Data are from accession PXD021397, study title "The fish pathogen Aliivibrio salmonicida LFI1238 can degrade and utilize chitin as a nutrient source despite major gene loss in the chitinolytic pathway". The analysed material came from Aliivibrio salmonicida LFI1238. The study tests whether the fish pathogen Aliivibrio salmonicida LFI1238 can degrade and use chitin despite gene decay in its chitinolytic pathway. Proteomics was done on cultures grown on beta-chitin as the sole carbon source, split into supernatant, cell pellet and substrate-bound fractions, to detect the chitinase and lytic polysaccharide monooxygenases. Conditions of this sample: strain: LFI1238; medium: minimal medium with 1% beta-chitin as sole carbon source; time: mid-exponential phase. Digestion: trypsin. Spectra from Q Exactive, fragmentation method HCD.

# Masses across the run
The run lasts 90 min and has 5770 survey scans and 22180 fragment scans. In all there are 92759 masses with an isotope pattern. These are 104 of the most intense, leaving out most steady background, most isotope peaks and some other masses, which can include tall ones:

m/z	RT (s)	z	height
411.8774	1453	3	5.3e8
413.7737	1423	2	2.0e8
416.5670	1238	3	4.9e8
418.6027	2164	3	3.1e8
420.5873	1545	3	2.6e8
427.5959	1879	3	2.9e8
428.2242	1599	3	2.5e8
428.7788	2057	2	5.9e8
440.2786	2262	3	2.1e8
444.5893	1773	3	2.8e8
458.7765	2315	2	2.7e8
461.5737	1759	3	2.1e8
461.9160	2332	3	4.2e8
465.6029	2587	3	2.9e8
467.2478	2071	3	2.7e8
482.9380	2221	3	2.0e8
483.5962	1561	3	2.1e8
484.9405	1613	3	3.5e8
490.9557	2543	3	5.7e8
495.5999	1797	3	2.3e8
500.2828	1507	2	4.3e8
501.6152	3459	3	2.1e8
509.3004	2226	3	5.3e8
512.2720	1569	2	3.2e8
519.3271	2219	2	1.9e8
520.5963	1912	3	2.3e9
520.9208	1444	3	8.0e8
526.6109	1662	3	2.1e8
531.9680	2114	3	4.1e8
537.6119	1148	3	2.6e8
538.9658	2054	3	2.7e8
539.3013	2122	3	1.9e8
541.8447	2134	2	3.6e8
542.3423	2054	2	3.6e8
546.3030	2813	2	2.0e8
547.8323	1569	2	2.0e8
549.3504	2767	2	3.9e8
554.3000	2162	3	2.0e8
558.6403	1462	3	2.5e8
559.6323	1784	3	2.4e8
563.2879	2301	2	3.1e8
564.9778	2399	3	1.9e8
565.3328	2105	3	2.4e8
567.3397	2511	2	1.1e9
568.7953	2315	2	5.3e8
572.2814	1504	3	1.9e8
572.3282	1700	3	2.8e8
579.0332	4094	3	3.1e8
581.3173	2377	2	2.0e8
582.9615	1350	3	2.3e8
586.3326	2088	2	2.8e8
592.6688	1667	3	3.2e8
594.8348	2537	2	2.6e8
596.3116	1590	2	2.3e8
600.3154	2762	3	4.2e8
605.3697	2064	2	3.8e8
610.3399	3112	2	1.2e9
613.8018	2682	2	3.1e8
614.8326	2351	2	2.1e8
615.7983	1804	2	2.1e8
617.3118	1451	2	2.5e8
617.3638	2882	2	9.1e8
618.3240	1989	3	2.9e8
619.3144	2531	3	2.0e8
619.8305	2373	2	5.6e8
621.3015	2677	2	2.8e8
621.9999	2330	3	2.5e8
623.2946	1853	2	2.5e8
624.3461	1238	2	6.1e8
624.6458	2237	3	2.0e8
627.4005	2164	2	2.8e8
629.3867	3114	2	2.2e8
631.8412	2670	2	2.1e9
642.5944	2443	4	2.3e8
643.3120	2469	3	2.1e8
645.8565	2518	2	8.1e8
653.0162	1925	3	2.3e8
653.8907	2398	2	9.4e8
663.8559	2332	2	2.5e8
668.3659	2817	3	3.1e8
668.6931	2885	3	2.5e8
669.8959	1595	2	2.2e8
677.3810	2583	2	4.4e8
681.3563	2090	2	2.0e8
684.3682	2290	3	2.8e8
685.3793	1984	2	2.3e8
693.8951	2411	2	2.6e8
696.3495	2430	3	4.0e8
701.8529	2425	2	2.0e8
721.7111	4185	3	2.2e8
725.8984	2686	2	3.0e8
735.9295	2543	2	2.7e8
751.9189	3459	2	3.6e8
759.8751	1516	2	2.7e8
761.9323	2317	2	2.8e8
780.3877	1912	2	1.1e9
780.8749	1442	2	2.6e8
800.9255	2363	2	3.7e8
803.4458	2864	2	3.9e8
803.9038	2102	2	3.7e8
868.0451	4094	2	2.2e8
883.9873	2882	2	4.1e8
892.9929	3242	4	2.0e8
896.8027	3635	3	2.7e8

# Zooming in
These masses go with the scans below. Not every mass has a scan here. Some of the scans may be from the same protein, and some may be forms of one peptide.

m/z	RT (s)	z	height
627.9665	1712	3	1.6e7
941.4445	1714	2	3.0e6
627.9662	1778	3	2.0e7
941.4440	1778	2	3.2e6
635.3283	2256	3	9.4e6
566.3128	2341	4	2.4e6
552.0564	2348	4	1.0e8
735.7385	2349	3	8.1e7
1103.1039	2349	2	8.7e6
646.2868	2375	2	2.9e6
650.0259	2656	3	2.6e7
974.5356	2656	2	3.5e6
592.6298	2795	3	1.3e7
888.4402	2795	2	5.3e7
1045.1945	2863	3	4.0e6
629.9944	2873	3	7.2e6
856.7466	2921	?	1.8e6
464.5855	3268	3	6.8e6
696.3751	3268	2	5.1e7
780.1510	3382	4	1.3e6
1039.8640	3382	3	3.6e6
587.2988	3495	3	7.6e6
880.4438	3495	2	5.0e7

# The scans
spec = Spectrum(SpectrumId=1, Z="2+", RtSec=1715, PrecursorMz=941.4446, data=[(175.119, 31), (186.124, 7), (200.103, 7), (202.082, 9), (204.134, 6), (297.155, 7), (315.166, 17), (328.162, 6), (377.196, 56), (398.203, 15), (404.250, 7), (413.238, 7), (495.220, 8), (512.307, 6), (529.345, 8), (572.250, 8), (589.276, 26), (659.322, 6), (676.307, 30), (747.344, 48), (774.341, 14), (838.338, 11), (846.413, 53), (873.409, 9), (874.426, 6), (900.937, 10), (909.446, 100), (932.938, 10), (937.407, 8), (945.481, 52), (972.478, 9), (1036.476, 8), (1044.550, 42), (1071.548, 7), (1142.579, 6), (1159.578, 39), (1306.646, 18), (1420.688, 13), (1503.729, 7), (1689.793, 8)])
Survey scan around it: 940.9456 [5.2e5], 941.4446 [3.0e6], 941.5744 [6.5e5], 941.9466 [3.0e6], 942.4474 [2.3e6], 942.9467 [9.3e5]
Match: KGEM[Oxidation]NFDVVVASPDAMR
Assignment confidence: 0.99
From: Large ribosomal subunit protein uL1 (rplA, B6ENR6)
Interpreted peaks:
175.119: y(1)
377.196: y(3)
589.276: y(5)
676.307: y(6)
747.344: y(7)
846.413: y(8)
945.481: y(9)
1044.550: y(10)
1159.578: y(11)
1306.646: y(12)
1420.688: y(13)
186.124: b(2)
315.166: b(3)
838.338: b(7)
937.407: b(8)
1036.476: b(9)
572.250: y(5)-NH3
1503.729: y(14)-CH4SO
1689.793: y(16)-CH4SO
297.155: b(3)-H2O
398.203: b(4)-CH4SO
774.341: b(7)-CH4SO
873.409: b(8)-CH4SO
972.478: b(9)-CH4SO
1071.548: b(10)-CH4SO
1142.579: b(11)-CH4SO
909.446: p-CH4SO^2
932.938: p-NH3^2
413.238: internal DVVV

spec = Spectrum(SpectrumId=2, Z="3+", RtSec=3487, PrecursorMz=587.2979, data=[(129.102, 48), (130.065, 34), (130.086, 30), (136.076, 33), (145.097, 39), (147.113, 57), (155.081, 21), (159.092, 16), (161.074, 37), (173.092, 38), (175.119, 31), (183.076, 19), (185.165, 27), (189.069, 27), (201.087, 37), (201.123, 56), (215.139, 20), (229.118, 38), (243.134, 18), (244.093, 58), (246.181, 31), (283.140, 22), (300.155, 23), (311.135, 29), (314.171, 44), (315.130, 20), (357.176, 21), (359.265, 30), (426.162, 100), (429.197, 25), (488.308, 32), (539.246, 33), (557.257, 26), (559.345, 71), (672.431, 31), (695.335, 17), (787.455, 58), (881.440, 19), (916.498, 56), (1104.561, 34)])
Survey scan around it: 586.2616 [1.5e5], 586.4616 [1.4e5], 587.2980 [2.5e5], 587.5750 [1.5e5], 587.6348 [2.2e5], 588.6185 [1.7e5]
Match: EAGADLVGMEDLAELVK
Assignment confidence: 0.99
From: Large ribosomal subunit protein uL1 (rplA, B6ENR6)
Interpreted peaks:
147.113: y(1)
246.181: y(2)
359.265: y(3)
488.308: y(4)
559.345: y(5)
672.431: y(6)
787.455: y(7)
916.498: y(8)
1104.561: y(10)
201.087: b(2)
557.257: b(6)
129.102: y(1)-H2O
130.086: y(1)-NH3
183.076: b(2)-H2O
311.135: b(4)-H2O
426.162: b(5)-H2O
539.246: b(6)-H2O
695.335: b(8)-H2O
173.092: a(2)
161.074: internal GM-CO
189.069: internal GM
201.123: internal DL-CO
215.139: internal EL-CO
229.118: internal DL
243.134: internal EL
244.093: internal GAD
300.155: internal ADL
314.171: internal LAE
315.130: internal AGAD
357.176: internal GADL
429.197: internal EDLA

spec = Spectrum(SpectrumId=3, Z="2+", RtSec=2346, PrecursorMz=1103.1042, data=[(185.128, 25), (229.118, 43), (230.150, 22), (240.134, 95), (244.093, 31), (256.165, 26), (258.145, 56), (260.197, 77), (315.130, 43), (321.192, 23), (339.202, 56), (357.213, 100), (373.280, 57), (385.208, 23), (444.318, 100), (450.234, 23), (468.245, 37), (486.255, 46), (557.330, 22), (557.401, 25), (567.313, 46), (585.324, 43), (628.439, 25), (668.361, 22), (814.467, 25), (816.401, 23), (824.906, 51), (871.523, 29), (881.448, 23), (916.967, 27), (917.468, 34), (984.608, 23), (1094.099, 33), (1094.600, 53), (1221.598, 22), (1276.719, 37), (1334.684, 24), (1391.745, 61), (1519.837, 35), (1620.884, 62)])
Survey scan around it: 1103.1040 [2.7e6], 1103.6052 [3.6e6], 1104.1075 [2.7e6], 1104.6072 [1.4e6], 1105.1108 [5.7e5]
Match: EKVEVTKDYEINEAIALLK
Assignment confidence: 0.99
From: Large ribosomal subunit protein uL1 (rplA, B6ENR6)
Interpreted peaks:
260.197: y(2)
373.280: y(3)
444.318: y(4)
557.401: y(5)
628.439: y(6)
871.523: y(8)
984.608: y(9)
557.330: y(10)^2
1276.719: y(11)
1391.745: y(12)
1519.837: y(13)
1620.884: y(14)
258.145: b(2)
357.213: b(3)
486.255: b(4)
585.324: b(5)
814.467: b(7)
1221.598: b(10)
1334.684: b(11)
824.906: b(14)^2
881.448: b(15)^2
916.967: b(16)^2
240.134: b(2)-H2O
339.202: b(3)-H2O
468.245: b(4)-H2O
567.313: b(5)-H2O
668.361: b(6)-H2O
816.401: b(14)-NH3^2
230.150: a(2)
1094.099: p-H2O^2
185.128: internal AI
229.118: internal VE
244.093: internal NE
256.165: internal AIA
315.130: internal NEA
385.208: internal EAIA
917.468: b(16)^2+i
1094.600: p-H2O^2+i

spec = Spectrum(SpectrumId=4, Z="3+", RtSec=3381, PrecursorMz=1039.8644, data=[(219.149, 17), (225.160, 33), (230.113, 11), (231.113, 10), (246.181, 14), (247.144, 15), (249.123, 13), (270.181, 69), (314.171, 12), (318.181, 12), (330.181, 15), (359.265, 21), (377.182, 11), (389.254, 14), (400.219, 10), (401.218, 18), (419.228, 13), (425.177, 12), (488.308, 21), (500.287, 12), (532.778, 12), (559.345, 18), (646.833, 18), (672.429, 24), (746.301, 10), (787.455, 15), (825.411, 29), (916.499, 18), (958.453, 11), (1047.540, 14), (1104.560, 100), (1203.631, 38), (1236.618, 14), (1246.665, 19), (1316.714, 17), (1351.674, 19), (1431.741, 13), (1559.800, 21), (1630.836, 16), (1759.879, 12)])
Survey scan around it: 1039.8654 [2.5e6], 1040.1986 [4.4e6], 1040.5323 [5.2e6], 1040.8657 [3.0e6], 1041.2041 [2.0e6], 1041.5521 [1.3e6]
Compared with scan 2, the neutral mass is about 1357.70 Da heavier. Recurring here: that scan's y(2), y(3), y(4), y(5), y(6), y(7), y(8) and y(10).
Match: VAVFTQGANAEAAKEAGADLVGMEDLAELVK
Assignment confidence: 0.99
From: Large ribosomal subunit protein uL1 (rplA, B6ENR6)
Interpreted peaks:
246.181: y(2)
359.265: y(3)
488.308: y(4)
559.345: y(5)
672.429: y(6)
787.455: y(7)
916.499: y(8)
1047.540: y(9)
1104.560: y(10)
1203.631: y(11)
1316.714: y(12)
1431.741: y(13)
1559.800: y(15)
1630.836: y(16)
1759.879: y(17)
1236.618: y(25)^2
270.181: b(3)
500.287: b(5)-H2O
219.149: internal VF-CO
230.113: internal TQ
231.113: internal FT-H2O
247.144: internal VF
249.123: internal FT
314.171: internal LAE
318.181: internal AVF
377.182: internal FTQ
400.219: internal EAAK
401.218: internal LVGM
419.228: internal AVFT

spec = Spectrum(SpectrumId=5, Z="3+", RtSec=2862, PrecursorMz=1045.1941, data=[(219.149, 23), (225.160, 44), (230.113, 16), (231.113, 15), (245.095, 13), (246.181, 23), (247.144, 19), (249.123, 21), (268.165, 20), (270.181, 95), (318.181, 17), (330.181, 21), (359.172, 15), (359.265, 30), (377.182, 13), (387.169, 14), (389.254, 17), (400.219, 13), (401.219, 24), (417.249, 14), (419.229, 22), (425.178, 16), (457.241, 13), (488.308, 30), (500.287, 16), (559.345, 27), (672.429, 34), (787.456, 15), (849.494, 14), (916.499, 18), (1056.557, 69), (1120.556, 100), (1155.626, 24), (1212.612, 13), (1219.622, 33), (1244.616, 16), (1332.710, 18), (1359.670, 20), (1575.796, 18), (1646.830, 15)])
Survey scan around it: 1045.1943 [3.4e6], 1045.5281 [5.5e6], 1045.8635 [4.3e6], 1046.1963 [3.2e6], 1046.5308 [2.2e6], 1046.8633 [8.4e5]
Compared with scan 4, the neutral mass is about 15.99 Da heavier. Recurring here: scan 4's b(3), y(2), y(3), y(4), y(5), y(6), y(7) and y(8). Shifted by that mass: scan 4's y(10) to 1120.556, y(11) to 1219.622, y(12) to 1332.710, y(15) to 1575.796, y(16) to 1646.830.
Match: VAVFTQGANAEAAKEAGADLVGM[Oxidation]EDLAELVK
Assignment confidence: 0.99
From: Large ribosomal subunit protein uL1 (rplA, B6ENR6)
Interpreted peaks:
246.181: y(2)
359.265: y(3)
488.308: y(4)
559.345: y(5)
672.429: y(6)
787.456: y(7)
916.499: y(8)
1120.556: y(10)
1219.622: y(11)
1332.710: y(12)
1575.796: y(15)
1646.830: y(16)
1244.616: y(25)^2
270.181: b(3)
417.249: b(4)
1056.557: y(10)-CH4SO
1155.626: y(11)-CH4SO
1212.612: y(25)-CH4SO^2
500.287: b(5)-H2O
389.254: a(4)
219.149: internal VF-CO
230.113: internal TQ
231.113: internal FT-H2O
247.144: internal VF
249.123: internal FT
318.181: internal AVF
359.172: internal FTQ-H2O
377.182: internal FTQ
400.219: internal EAAK
419.229: internal AVFT

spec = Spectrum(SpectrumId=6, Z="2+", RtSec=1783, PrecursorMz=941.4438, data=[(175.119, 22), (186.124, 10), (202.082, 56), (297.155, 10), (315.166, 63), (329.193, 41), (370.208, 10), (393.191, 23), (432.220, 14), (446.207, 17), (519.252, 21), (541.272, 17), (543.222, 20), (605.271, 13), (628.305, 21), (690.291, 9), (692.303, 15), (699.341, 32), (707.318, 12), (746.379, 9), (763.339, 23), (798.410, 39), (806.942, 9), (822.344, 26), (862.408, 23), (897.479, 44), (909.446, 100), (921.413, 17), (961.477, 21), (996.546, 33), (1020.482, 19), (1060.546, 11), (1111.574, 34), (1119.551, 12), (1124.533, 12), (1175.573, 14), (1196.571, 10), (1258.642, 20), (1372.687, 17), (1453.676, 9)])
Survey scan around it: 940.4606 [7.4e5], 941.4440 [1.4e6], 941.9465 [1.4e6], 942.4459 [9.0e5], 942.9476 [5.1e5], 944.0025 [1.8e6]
Same precursor as scan 1. A modification may sit on another residue here, which would move the fragments between the two sites. Recurring here: that scan's b(2), b(3) and y(1).
Match: KGEMNFDVVVASPDAM[Oxidation]R
Assignment confidence: 0.98
From: Large ribosomal subunit protein uL1 (rplA, B6ENR6)
Interpreted peaks:
175.119: y(1)
393.191: y(3)
605.271: y(5)
692.303: y(6)
763.339: y(7)
862.408: y(8)
961.477: y(9)
1060.546: y(10)
1175.573: y(11)
186.124: b(2)
315.166: b(3)
446.207: b(4)
707.318: b(6)
822.344: b(7)
921.413: b(8)
1020.482: b(9)
1119.551: b(10)
329.193: y(3)-CH4SO
541.272: y(5)-CH4SO
628.305: y(6)-CH4SO
699.341: y(7)-CH4SO
798.410: y(8)-CH4SO
897.479: y(9)-CH4SO
996.546: y(10)-CH4SO
1111.574: y(11)-CH4SO
1258.642: y(12)-CH4SO
1372.687: y(13)-CH4SO
297.155: b(3)-H2O
543.222: b(5)-NH3
690.291: b(6)-NH3
909.446: p-CH4SO^2
Probable second peptide in the scan: SNLIEQASYQNLSGGGGGK (2+, m/z 940.46): b(2) 202.082, y(6) 432.220, y(7) 519.252, y(9) 746.379, y(12) 1124.533

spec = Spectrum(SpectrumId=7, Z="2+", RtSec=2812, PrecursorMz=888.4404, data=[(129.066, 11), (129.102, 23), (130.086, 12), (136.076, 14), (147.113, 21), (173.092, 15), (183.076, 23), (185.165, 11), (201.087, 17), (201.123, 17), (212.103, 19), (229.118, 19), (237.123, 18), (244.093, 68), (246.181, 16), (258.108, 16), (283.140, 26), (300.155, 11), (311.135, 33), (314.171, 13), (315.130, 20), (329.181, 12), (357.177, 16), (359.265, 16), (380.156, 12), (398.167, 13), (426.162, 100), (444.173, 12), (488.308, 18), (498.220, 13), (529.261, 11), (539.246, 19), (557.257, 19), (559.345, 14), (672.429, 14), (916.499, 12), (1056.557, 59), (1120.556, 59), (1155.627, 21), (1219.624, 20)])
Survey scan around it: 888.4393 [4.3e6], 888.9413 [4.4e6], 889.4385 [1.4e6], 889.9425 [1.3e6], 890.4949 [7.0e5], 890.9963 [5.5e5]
Relative to scan 2, this peptide measures about 15.99 Da heavier. Recurring here: that scan's b(6), y(1), y(2), y(3), y(4), y(5), y(6) and y(8). Shifted by that mass: scan 2's y(10) to 1120.556.
Match: EAGADLVGM[Oxidation]EDLAELVK
Assignment confidence: 0.99
From: Large ribosomal subunit protein uL1 (rplA, B6ENR6)
Interpreted peaks:
147.113: y(1)
246.181: y(2)
359.265: y(3)
488.308: y(4)
559.345: y(5)
672.429: y(6)
916.499: y(8)
1120.556: y(10)
1219.624: y(11)
201.087: b(2)
258.108: b(3)
444.173: b(5)
557.257: b(6)
129.102: y(1)-H2O
130.086: y(1)-NH3
1056.557: y(10)-CH4SO
1155.627: y(11)-CH4SO
183.076: b(2)-H2O
311.135: b(4)-H2O
426.162: b(5)-H2O
539.246: b(6)-H2O
173.092: a(2)
529.261: a(6)
129.066: internal AG
201.123: internal DL-CO
229.118: internal DL
244.093: internal GAD
300.155: internal ADL
314.171: internal LAE
315.130: internal AGAD
357.177: internal GADL

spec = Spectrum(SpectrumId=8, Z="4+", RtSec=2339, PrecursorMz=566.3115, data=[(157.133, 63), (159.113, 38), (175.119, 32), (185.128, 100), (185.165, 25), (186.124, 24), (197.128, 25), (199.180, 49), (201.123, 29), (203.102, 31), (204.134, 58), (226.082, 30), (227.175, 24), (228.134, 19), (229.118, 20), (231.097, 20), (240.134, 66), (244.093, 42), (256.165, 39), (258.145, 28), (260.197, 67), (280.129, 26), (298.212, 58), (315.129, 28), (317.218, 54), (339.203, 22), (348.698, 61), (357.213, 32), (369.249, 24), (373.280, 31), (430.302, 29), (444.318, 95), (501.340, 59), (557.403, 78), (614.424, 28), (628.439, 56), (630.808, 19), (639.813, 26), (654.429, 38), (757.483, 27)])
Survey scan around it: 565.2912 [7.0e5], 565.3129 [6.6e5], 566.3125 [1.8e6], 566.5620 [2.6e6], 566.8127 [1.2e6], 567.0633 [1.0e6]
Relative to scan 3, this peptide measures about 57.02 Da heavier. Shared peaks include that scan's b(2), b(3), y(2), y(3), y(4), y(5) and y(6).
Match: EKVEVTK[Carbamidomethyl]DYEINEAIALLK
Assignment confidence: 0.50
Runners-up: EKVEVTKDYE[Carbamidomethyl]INEAIALLK (prob. 0.10); EKVE[Carbamidomethyl]VTKDYEINEAIALLK (prob. 0.05); EKVEVTKD[Carbamidomethyl]YEINEAIALLK (prob. 0.05)
Too few site-determining ions to place the modification firmly.
From: Large ribosomal subunit protein uL1 (rplA, B6ENR6), if the peptide is right
Interpreted peaks for the first candidate:
260.197: y(2)
373.280: y(3)
444.318: y(4)
557.403: y(5)
628.439: y(6)
757.483: y(7)
258.145: b(2)
357.213: b(3)
639.813: b(10)^2
240.134: b(2)-H2O
339.203: b(3)-H2O
630.808: b(10)-H2O^2
256.165: internal AIA
298.212: internal IAL
315.129: internal NEA
369.249: internal AIAL

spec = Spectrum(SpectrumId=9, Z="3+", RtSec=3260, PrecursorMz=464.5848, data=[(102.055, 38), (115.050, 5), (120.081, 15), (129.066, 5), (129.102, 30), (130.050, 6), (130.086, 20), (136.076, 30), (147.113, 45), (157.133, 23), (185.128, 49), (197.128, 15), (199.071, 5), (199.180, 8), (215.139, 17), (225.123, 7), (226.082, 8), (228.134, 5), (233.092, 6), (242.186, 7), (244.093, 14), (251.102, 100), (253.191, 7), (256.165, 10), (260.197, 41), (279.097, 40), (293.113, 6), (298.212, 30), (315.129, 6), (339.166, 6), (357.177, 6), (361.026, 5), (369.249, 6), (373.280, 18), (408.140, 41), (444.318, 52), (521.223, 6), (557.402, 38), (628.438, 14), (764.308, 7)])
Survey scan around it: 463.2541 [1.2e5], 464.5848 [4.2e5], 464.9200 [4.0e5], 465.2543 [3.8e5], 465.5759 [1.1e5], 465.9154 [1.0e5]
Relative to scan 3, this peptide measures about 813.46 Da lighter. Shared peaks include that scan's y(2), y(3), y(4), y(5) and y(6). Moved by the same mass: scan 3's b(10) to 408.140 (b(3) here), b(11) to 521.223 (b(4) here).
Match: DYEINEAIALLK
Assignment confidence: 0.99
From: Large ribosomal subunit protein uL1 (rplA, B6ENR6)
Interpreted peaks:
147.113: y(1)
260.197: y(2)
373.280: y(3)
444.318: y(4)
557.402: y(5)
628.438: y(6)
279.097: b(2)
408.140: b(3)
521.223: b(4)
764.308: b(6)
129.102: y(1)-H2O
130.086: y(1)-NH3
242.186: y(2)-H2O
251.102: a(2)
157.133: internal AI-CO
185.128: internal AI
226.082: internal NE-H2O
228.134: internal IN
244.093: internal NE
256.165: internal AIA
293.113: internal YE
298.212: internal IAL
315.129: internal NEA
339.166: internal EIN-H2O
357.177: internal EIN
369.249: internal AIAL
102.055: imm(E)
136.076: imm(Y)

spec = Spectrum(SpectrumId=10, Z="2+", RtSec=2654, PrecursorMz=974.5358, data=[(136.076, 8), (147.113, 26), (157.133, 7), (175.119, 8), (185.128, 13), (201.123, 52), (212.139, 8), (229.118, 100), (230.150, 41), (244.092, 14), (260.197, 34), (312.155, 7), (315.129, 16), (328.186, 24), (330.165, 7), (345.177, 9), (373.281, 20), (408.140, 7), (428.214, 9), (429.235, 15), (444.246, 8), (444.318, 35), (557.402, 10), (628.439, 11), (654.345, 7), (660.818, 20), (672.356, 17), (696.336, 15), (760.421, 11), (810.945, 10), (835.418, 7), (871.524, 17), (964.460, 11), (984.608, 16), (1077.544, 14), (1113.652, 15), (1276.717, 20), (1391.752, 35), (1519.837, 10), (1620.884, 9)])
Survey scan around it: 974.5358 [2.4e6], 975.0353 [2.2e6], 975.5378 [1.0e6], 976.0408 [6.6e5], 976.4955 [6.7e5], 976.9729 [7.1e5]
Relative to scan 3, this peptide measures about 257.14 Da lighter. Shared peaks include scan 3's y(5), y(6), y(8), y(9), y(11), y(12), y(13) and y(14). Shifted by that mass, divided by the ion's charge: that scan's b(4) to 229.118 (b(2) here), b(5) to 328.186 (b(3) here), b(10) to 964.460 (b(8) here), b(11) to 1077.544 (b(9) here), b(14)^2 to 696.336 (b(12)^2 here).
Match: VEVTKDYEINEAIALLK
Assignment confidence: 0.99
From: Large ribosomal subunit protein uL1 (rplA, B6ENR6)
Interpreted peaks:
147.113: y(1)
260.197: y(2)
373.281: y(3)
444.318: y(4)
557.402: y(5)
628.439: y(6)
871.524: y(8)
984.608: y(9)
1113.652: y(10)
1276.717: y(11)
1391.752: y(12)
1519.837: y(13)
760.421: y(13)^2
1620.884: y(14)
810.945: y(14)^2
229.118: b(2)
328.186: b(3)
429.235: b(4)
672.356: b(6)
835.418: b(7)
964.460: b(8)
1077.544: b(9)
660.818: b(11)^2
696.336: b(12)^2
654.345: b(6)-H2O
201.123: a(2)
157.133: internal AI-CO
185.128: internal AI
212.139: internal TK-H2O
230.150: internal TK
244.092: internal NE
312.155: internal EVT-H2O
315.129: internal NEA
330.165: internal EVT
345.177: internal TKD
408.140: internal DYE
428.214: internal INEA
444.246: internal VTKD
136.076: imm(Y)

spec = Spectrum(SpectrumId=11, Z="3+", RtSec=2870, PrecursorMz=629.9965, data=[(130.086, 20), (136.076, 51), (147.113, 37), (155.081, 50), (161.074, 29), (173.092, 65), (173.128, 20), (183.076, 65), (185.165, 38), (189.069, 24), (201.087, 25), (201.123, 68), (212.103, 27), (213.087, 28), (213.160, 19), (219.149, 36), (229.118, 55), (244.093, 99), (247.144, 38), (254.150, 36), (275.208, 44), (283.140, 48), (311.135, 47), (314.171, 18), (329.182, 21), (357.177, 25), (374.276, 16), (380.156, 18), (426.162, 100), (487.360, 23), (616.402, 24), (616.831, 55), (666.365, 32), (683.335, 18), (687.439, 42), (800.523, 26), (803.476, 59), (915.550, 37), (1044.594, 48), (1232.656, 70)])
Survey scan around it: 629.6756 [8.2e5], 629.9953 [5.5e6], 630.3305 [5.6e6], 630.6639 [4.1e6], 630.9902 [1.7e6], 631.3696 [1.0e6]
Relative to scan 2, this peptide measures about 128.10 Da heavier. Shared peaks include scan 2's b(2) and y(1). Moved by the same mass: that scan's y(2) to 374.276 (y(3) here), y(3) to 487.360 (y(4) here), y(4) to 616.402 (y(5) here), y(5) to 687.439 (y(6) here), y(6) to 800.523 (y(7) here).
Match: EAGADLVGMEDLAELVKK
Assignment confidence: 0.99
From: Large ribosomal subunit protein uL1 (rplA, B6ENR6)
Interpreted peaks:
147.113: y(1)
275.208: y(2)
374.276: y(3)
487.360: y(4)
616.402: y(5)
687.439: y(6)
800.523: y(7)
915.550: y(8)
1044.594: y(9)
1232.656: y(11)
616.831: y(11)^2
666.365: y(12)^2
201.087: b(2)
130.086: y(1)-NH3
183.076: b(2)-H2O
311.135: b(4)-H2O
426.162: b(5)-H2O
173.092: a(2)
161.074: internal GM-CO
185.165: internal LV-CO
189.069: internal GM
201.123: internal DL-CO
213.160: internal LV
229.118: internal DL
244.093: internal GAD
314.171: internal LAE
357.177: internal GADL

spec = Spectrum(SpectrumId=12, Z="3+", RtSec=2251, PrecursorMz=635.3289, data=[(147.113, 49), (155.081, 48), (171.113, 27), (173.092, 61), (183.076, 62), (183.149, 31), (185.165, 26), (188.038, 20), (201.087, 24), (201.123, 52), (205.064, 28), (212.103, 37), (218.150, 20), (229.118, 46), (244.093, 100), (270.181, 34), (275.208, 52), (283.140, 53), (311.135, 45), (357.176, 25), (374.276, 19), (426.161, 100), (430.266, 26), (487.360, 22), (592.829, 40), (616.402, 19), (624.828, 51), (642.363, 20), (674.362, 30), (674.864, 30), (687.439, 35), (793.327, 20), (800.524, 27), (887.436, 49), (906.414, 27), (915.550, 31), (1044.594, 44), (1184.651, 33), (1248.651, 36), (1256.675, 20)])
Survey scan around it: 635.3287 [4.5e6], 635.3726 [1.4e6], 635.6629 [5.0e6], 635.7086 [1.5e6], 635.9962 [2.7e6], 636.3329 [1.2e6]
Compared with scan 11, this peptide measures about 16.00 Da heavier. The peaks in common include that scan's y(2), y(3), y(4), y(5), y(6), y(7), y(8) and y(9). Shifted by that mass, divided by the ion's charge: scan 11's y(11) to 1248.651, y(11)^2 to 624.828, y(12)^2 to 674.362.
Match: EAGADLVGM[Oxidation]EDLAELVKK
Assignment confidence: 0.99
From: Large ribosomal subunit protein uL1 (rplA, B6ENR6)
Interpreted peaks:
147.113: y(1)
275.208: y(2)
374.276: y(3)
487.360: y(4)
616.402: y(5)
687.439: y(6)
800.524: y(7)
915.550: y(8)
1044.594: y(9)
1248.651: y(11)
624.828: y(11)^2
674.362: y(12)^2
201.087: b(2)
1184.651: y(11)-CH4SO
592.829: y(11)-CH4SO^2
642.363: y(12)-CH4SO^2
183.076: b(2)-H2O
311.135: b(4)-H2O
426.161: b(5)-H2O
173.092: a(2)
201.123: internal DL-CO
205.064: internal GM[Oxidation]
229.118: internal DL
244.093: internal GAD
270.181: internal LVG
357.176: internal GADL
674.864: y(12)^2+i

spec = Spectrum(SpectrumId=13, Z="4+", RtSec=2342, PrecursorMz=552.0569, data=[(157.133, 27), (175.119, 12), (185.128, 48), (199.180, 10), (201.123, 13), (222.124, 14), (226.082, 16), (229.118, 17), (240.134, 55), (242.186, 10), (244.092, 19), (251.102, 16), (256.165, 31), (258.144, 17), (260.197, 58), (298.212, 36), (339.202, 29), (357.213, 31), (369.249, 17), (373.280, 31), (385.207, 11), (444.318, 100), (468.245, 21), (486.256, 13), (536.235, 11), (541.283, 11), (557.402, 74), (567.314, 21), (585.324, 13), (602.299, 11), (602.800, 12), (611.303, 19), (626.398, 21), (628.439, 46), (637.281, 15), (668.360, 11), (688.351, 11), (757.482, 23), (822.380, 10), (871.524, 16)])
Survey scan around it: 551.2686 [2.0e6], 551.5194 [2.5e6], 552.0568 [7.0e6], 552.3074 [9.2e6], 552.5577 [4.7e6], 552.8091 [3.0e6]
The same neutral mass as scan 3, in a different charge state and at about the same time. Shared peaks include that scan's b(4), b(5), y(2), y(3), y(4), y(5), y(6) and y(8).
Match: EKVEVTKDYEINEAIALLK
Assignment confidence: 0.99
From: Large ribosomal subunit protein uL1 (rplA, B6ENR6)
Interpreted peaks:
260.197: y(2)
373.280: y(3)
444.318: y(4)
557.402: y(5)
628.439: y(6)
757.482: y(7)
871.524: y(8)
258.144: b(2)
357.213: b(3)
486.256: b(4)
585.324: b(5)
611.303: b(10)^2
242.186: y(2)-H2O
240.134: b(2)-H2O
339.202: b(3)-H2O
468.245: b(4)-H2O
567.314: b(5)-H2O
668.360: b(6)-H2O
602.299: b(10)-H2O^2
157.133: internal AI-CO
185.128: internal AI
201.123: internal VT
226.082: internal NE-H2O
229.118: internal VE
244.092: internal NE
256.165: internal AIA
298.212: internal IAL
369.249: internal AIAL
385.207: internal EAIA
536.235: internal KDYE
602.800: b(10)-H2O^2+i

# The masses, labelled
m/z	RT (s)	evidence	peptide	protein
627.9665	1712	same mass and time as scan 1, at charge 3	KGEM[Oxidation]NFDVVVASPDAMR	rplA
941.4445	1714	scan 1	KGEM[Oxidation]NFDVVVASPDAMR	rplA
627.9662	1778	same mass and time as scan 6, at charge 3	KGEMNFDVVVASPDAM[Oxidation]R	rplA
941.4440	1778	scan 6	KGEMNFDVVVASPDAM[Oxidation]R	rplA
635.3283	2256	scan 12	EAGADLVGM[Oxidation]EDLAELVKK	rplA
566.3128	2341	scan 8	EKVEVTK[Carbamidomethyl]DYEINEAIALLK (uncertain)	rplA, if the peptide is right
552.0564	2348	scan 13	EKVEVTKDYEINEAIALLK	rplA
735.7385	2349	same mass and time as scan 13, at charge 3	EKVEVTKDYEINEAIALLK	rplA
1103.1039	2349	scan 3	EKVEVTKDYEINEAIALLK	rplA
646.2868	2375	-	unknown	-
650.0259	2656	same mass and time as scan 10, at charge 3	VEVTKDYEINEAIALLK	rplA
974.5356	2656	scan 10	VEVTKDYEINEAIALLK	rplA
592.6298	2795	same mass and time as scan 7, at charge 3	EAGADLVGM[Oxidation]EDLAELVK	rplA
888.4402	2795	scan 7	EAGADLVGM[Oxidation]EDLAELVK	rplA
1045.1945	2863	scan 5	VAVFTQGANAEAAKEAGADLVGM[Oxidation]EDLAELVK	rplA
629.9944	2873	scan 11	EAGADLVGMEDLAELVKK	rplA
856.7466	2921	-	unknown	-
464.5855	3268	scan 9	DYEINEAIALLK	rplA
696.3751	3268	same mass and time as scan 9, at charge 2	DYEINEAIALLK	rplA
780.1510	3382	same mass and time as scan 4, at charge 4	VAVFTQGANAEAAKEAGADLVGMEDLAELVK	rplA
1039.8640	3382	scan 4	VAVFTQGANAEAAKEAGADLVGMEDLAELVK	rplA
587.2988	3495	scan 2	EAGADLVGMEDLAELVK	rplA
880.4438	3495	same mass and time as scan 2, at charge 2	EAGADLVGMEDLAELVK	rplA

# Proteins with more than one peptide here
- Scans 1, 2, 3, 4, 5, 6, 7, 9, 10, 11, 12 and 13: 7 peptides of Large ribosomal subunit protein uL1 (rplA, B6ENR6). These scans cover residues 13-31 and 75-122 of its 234 residues. Scan 8 may belong here too.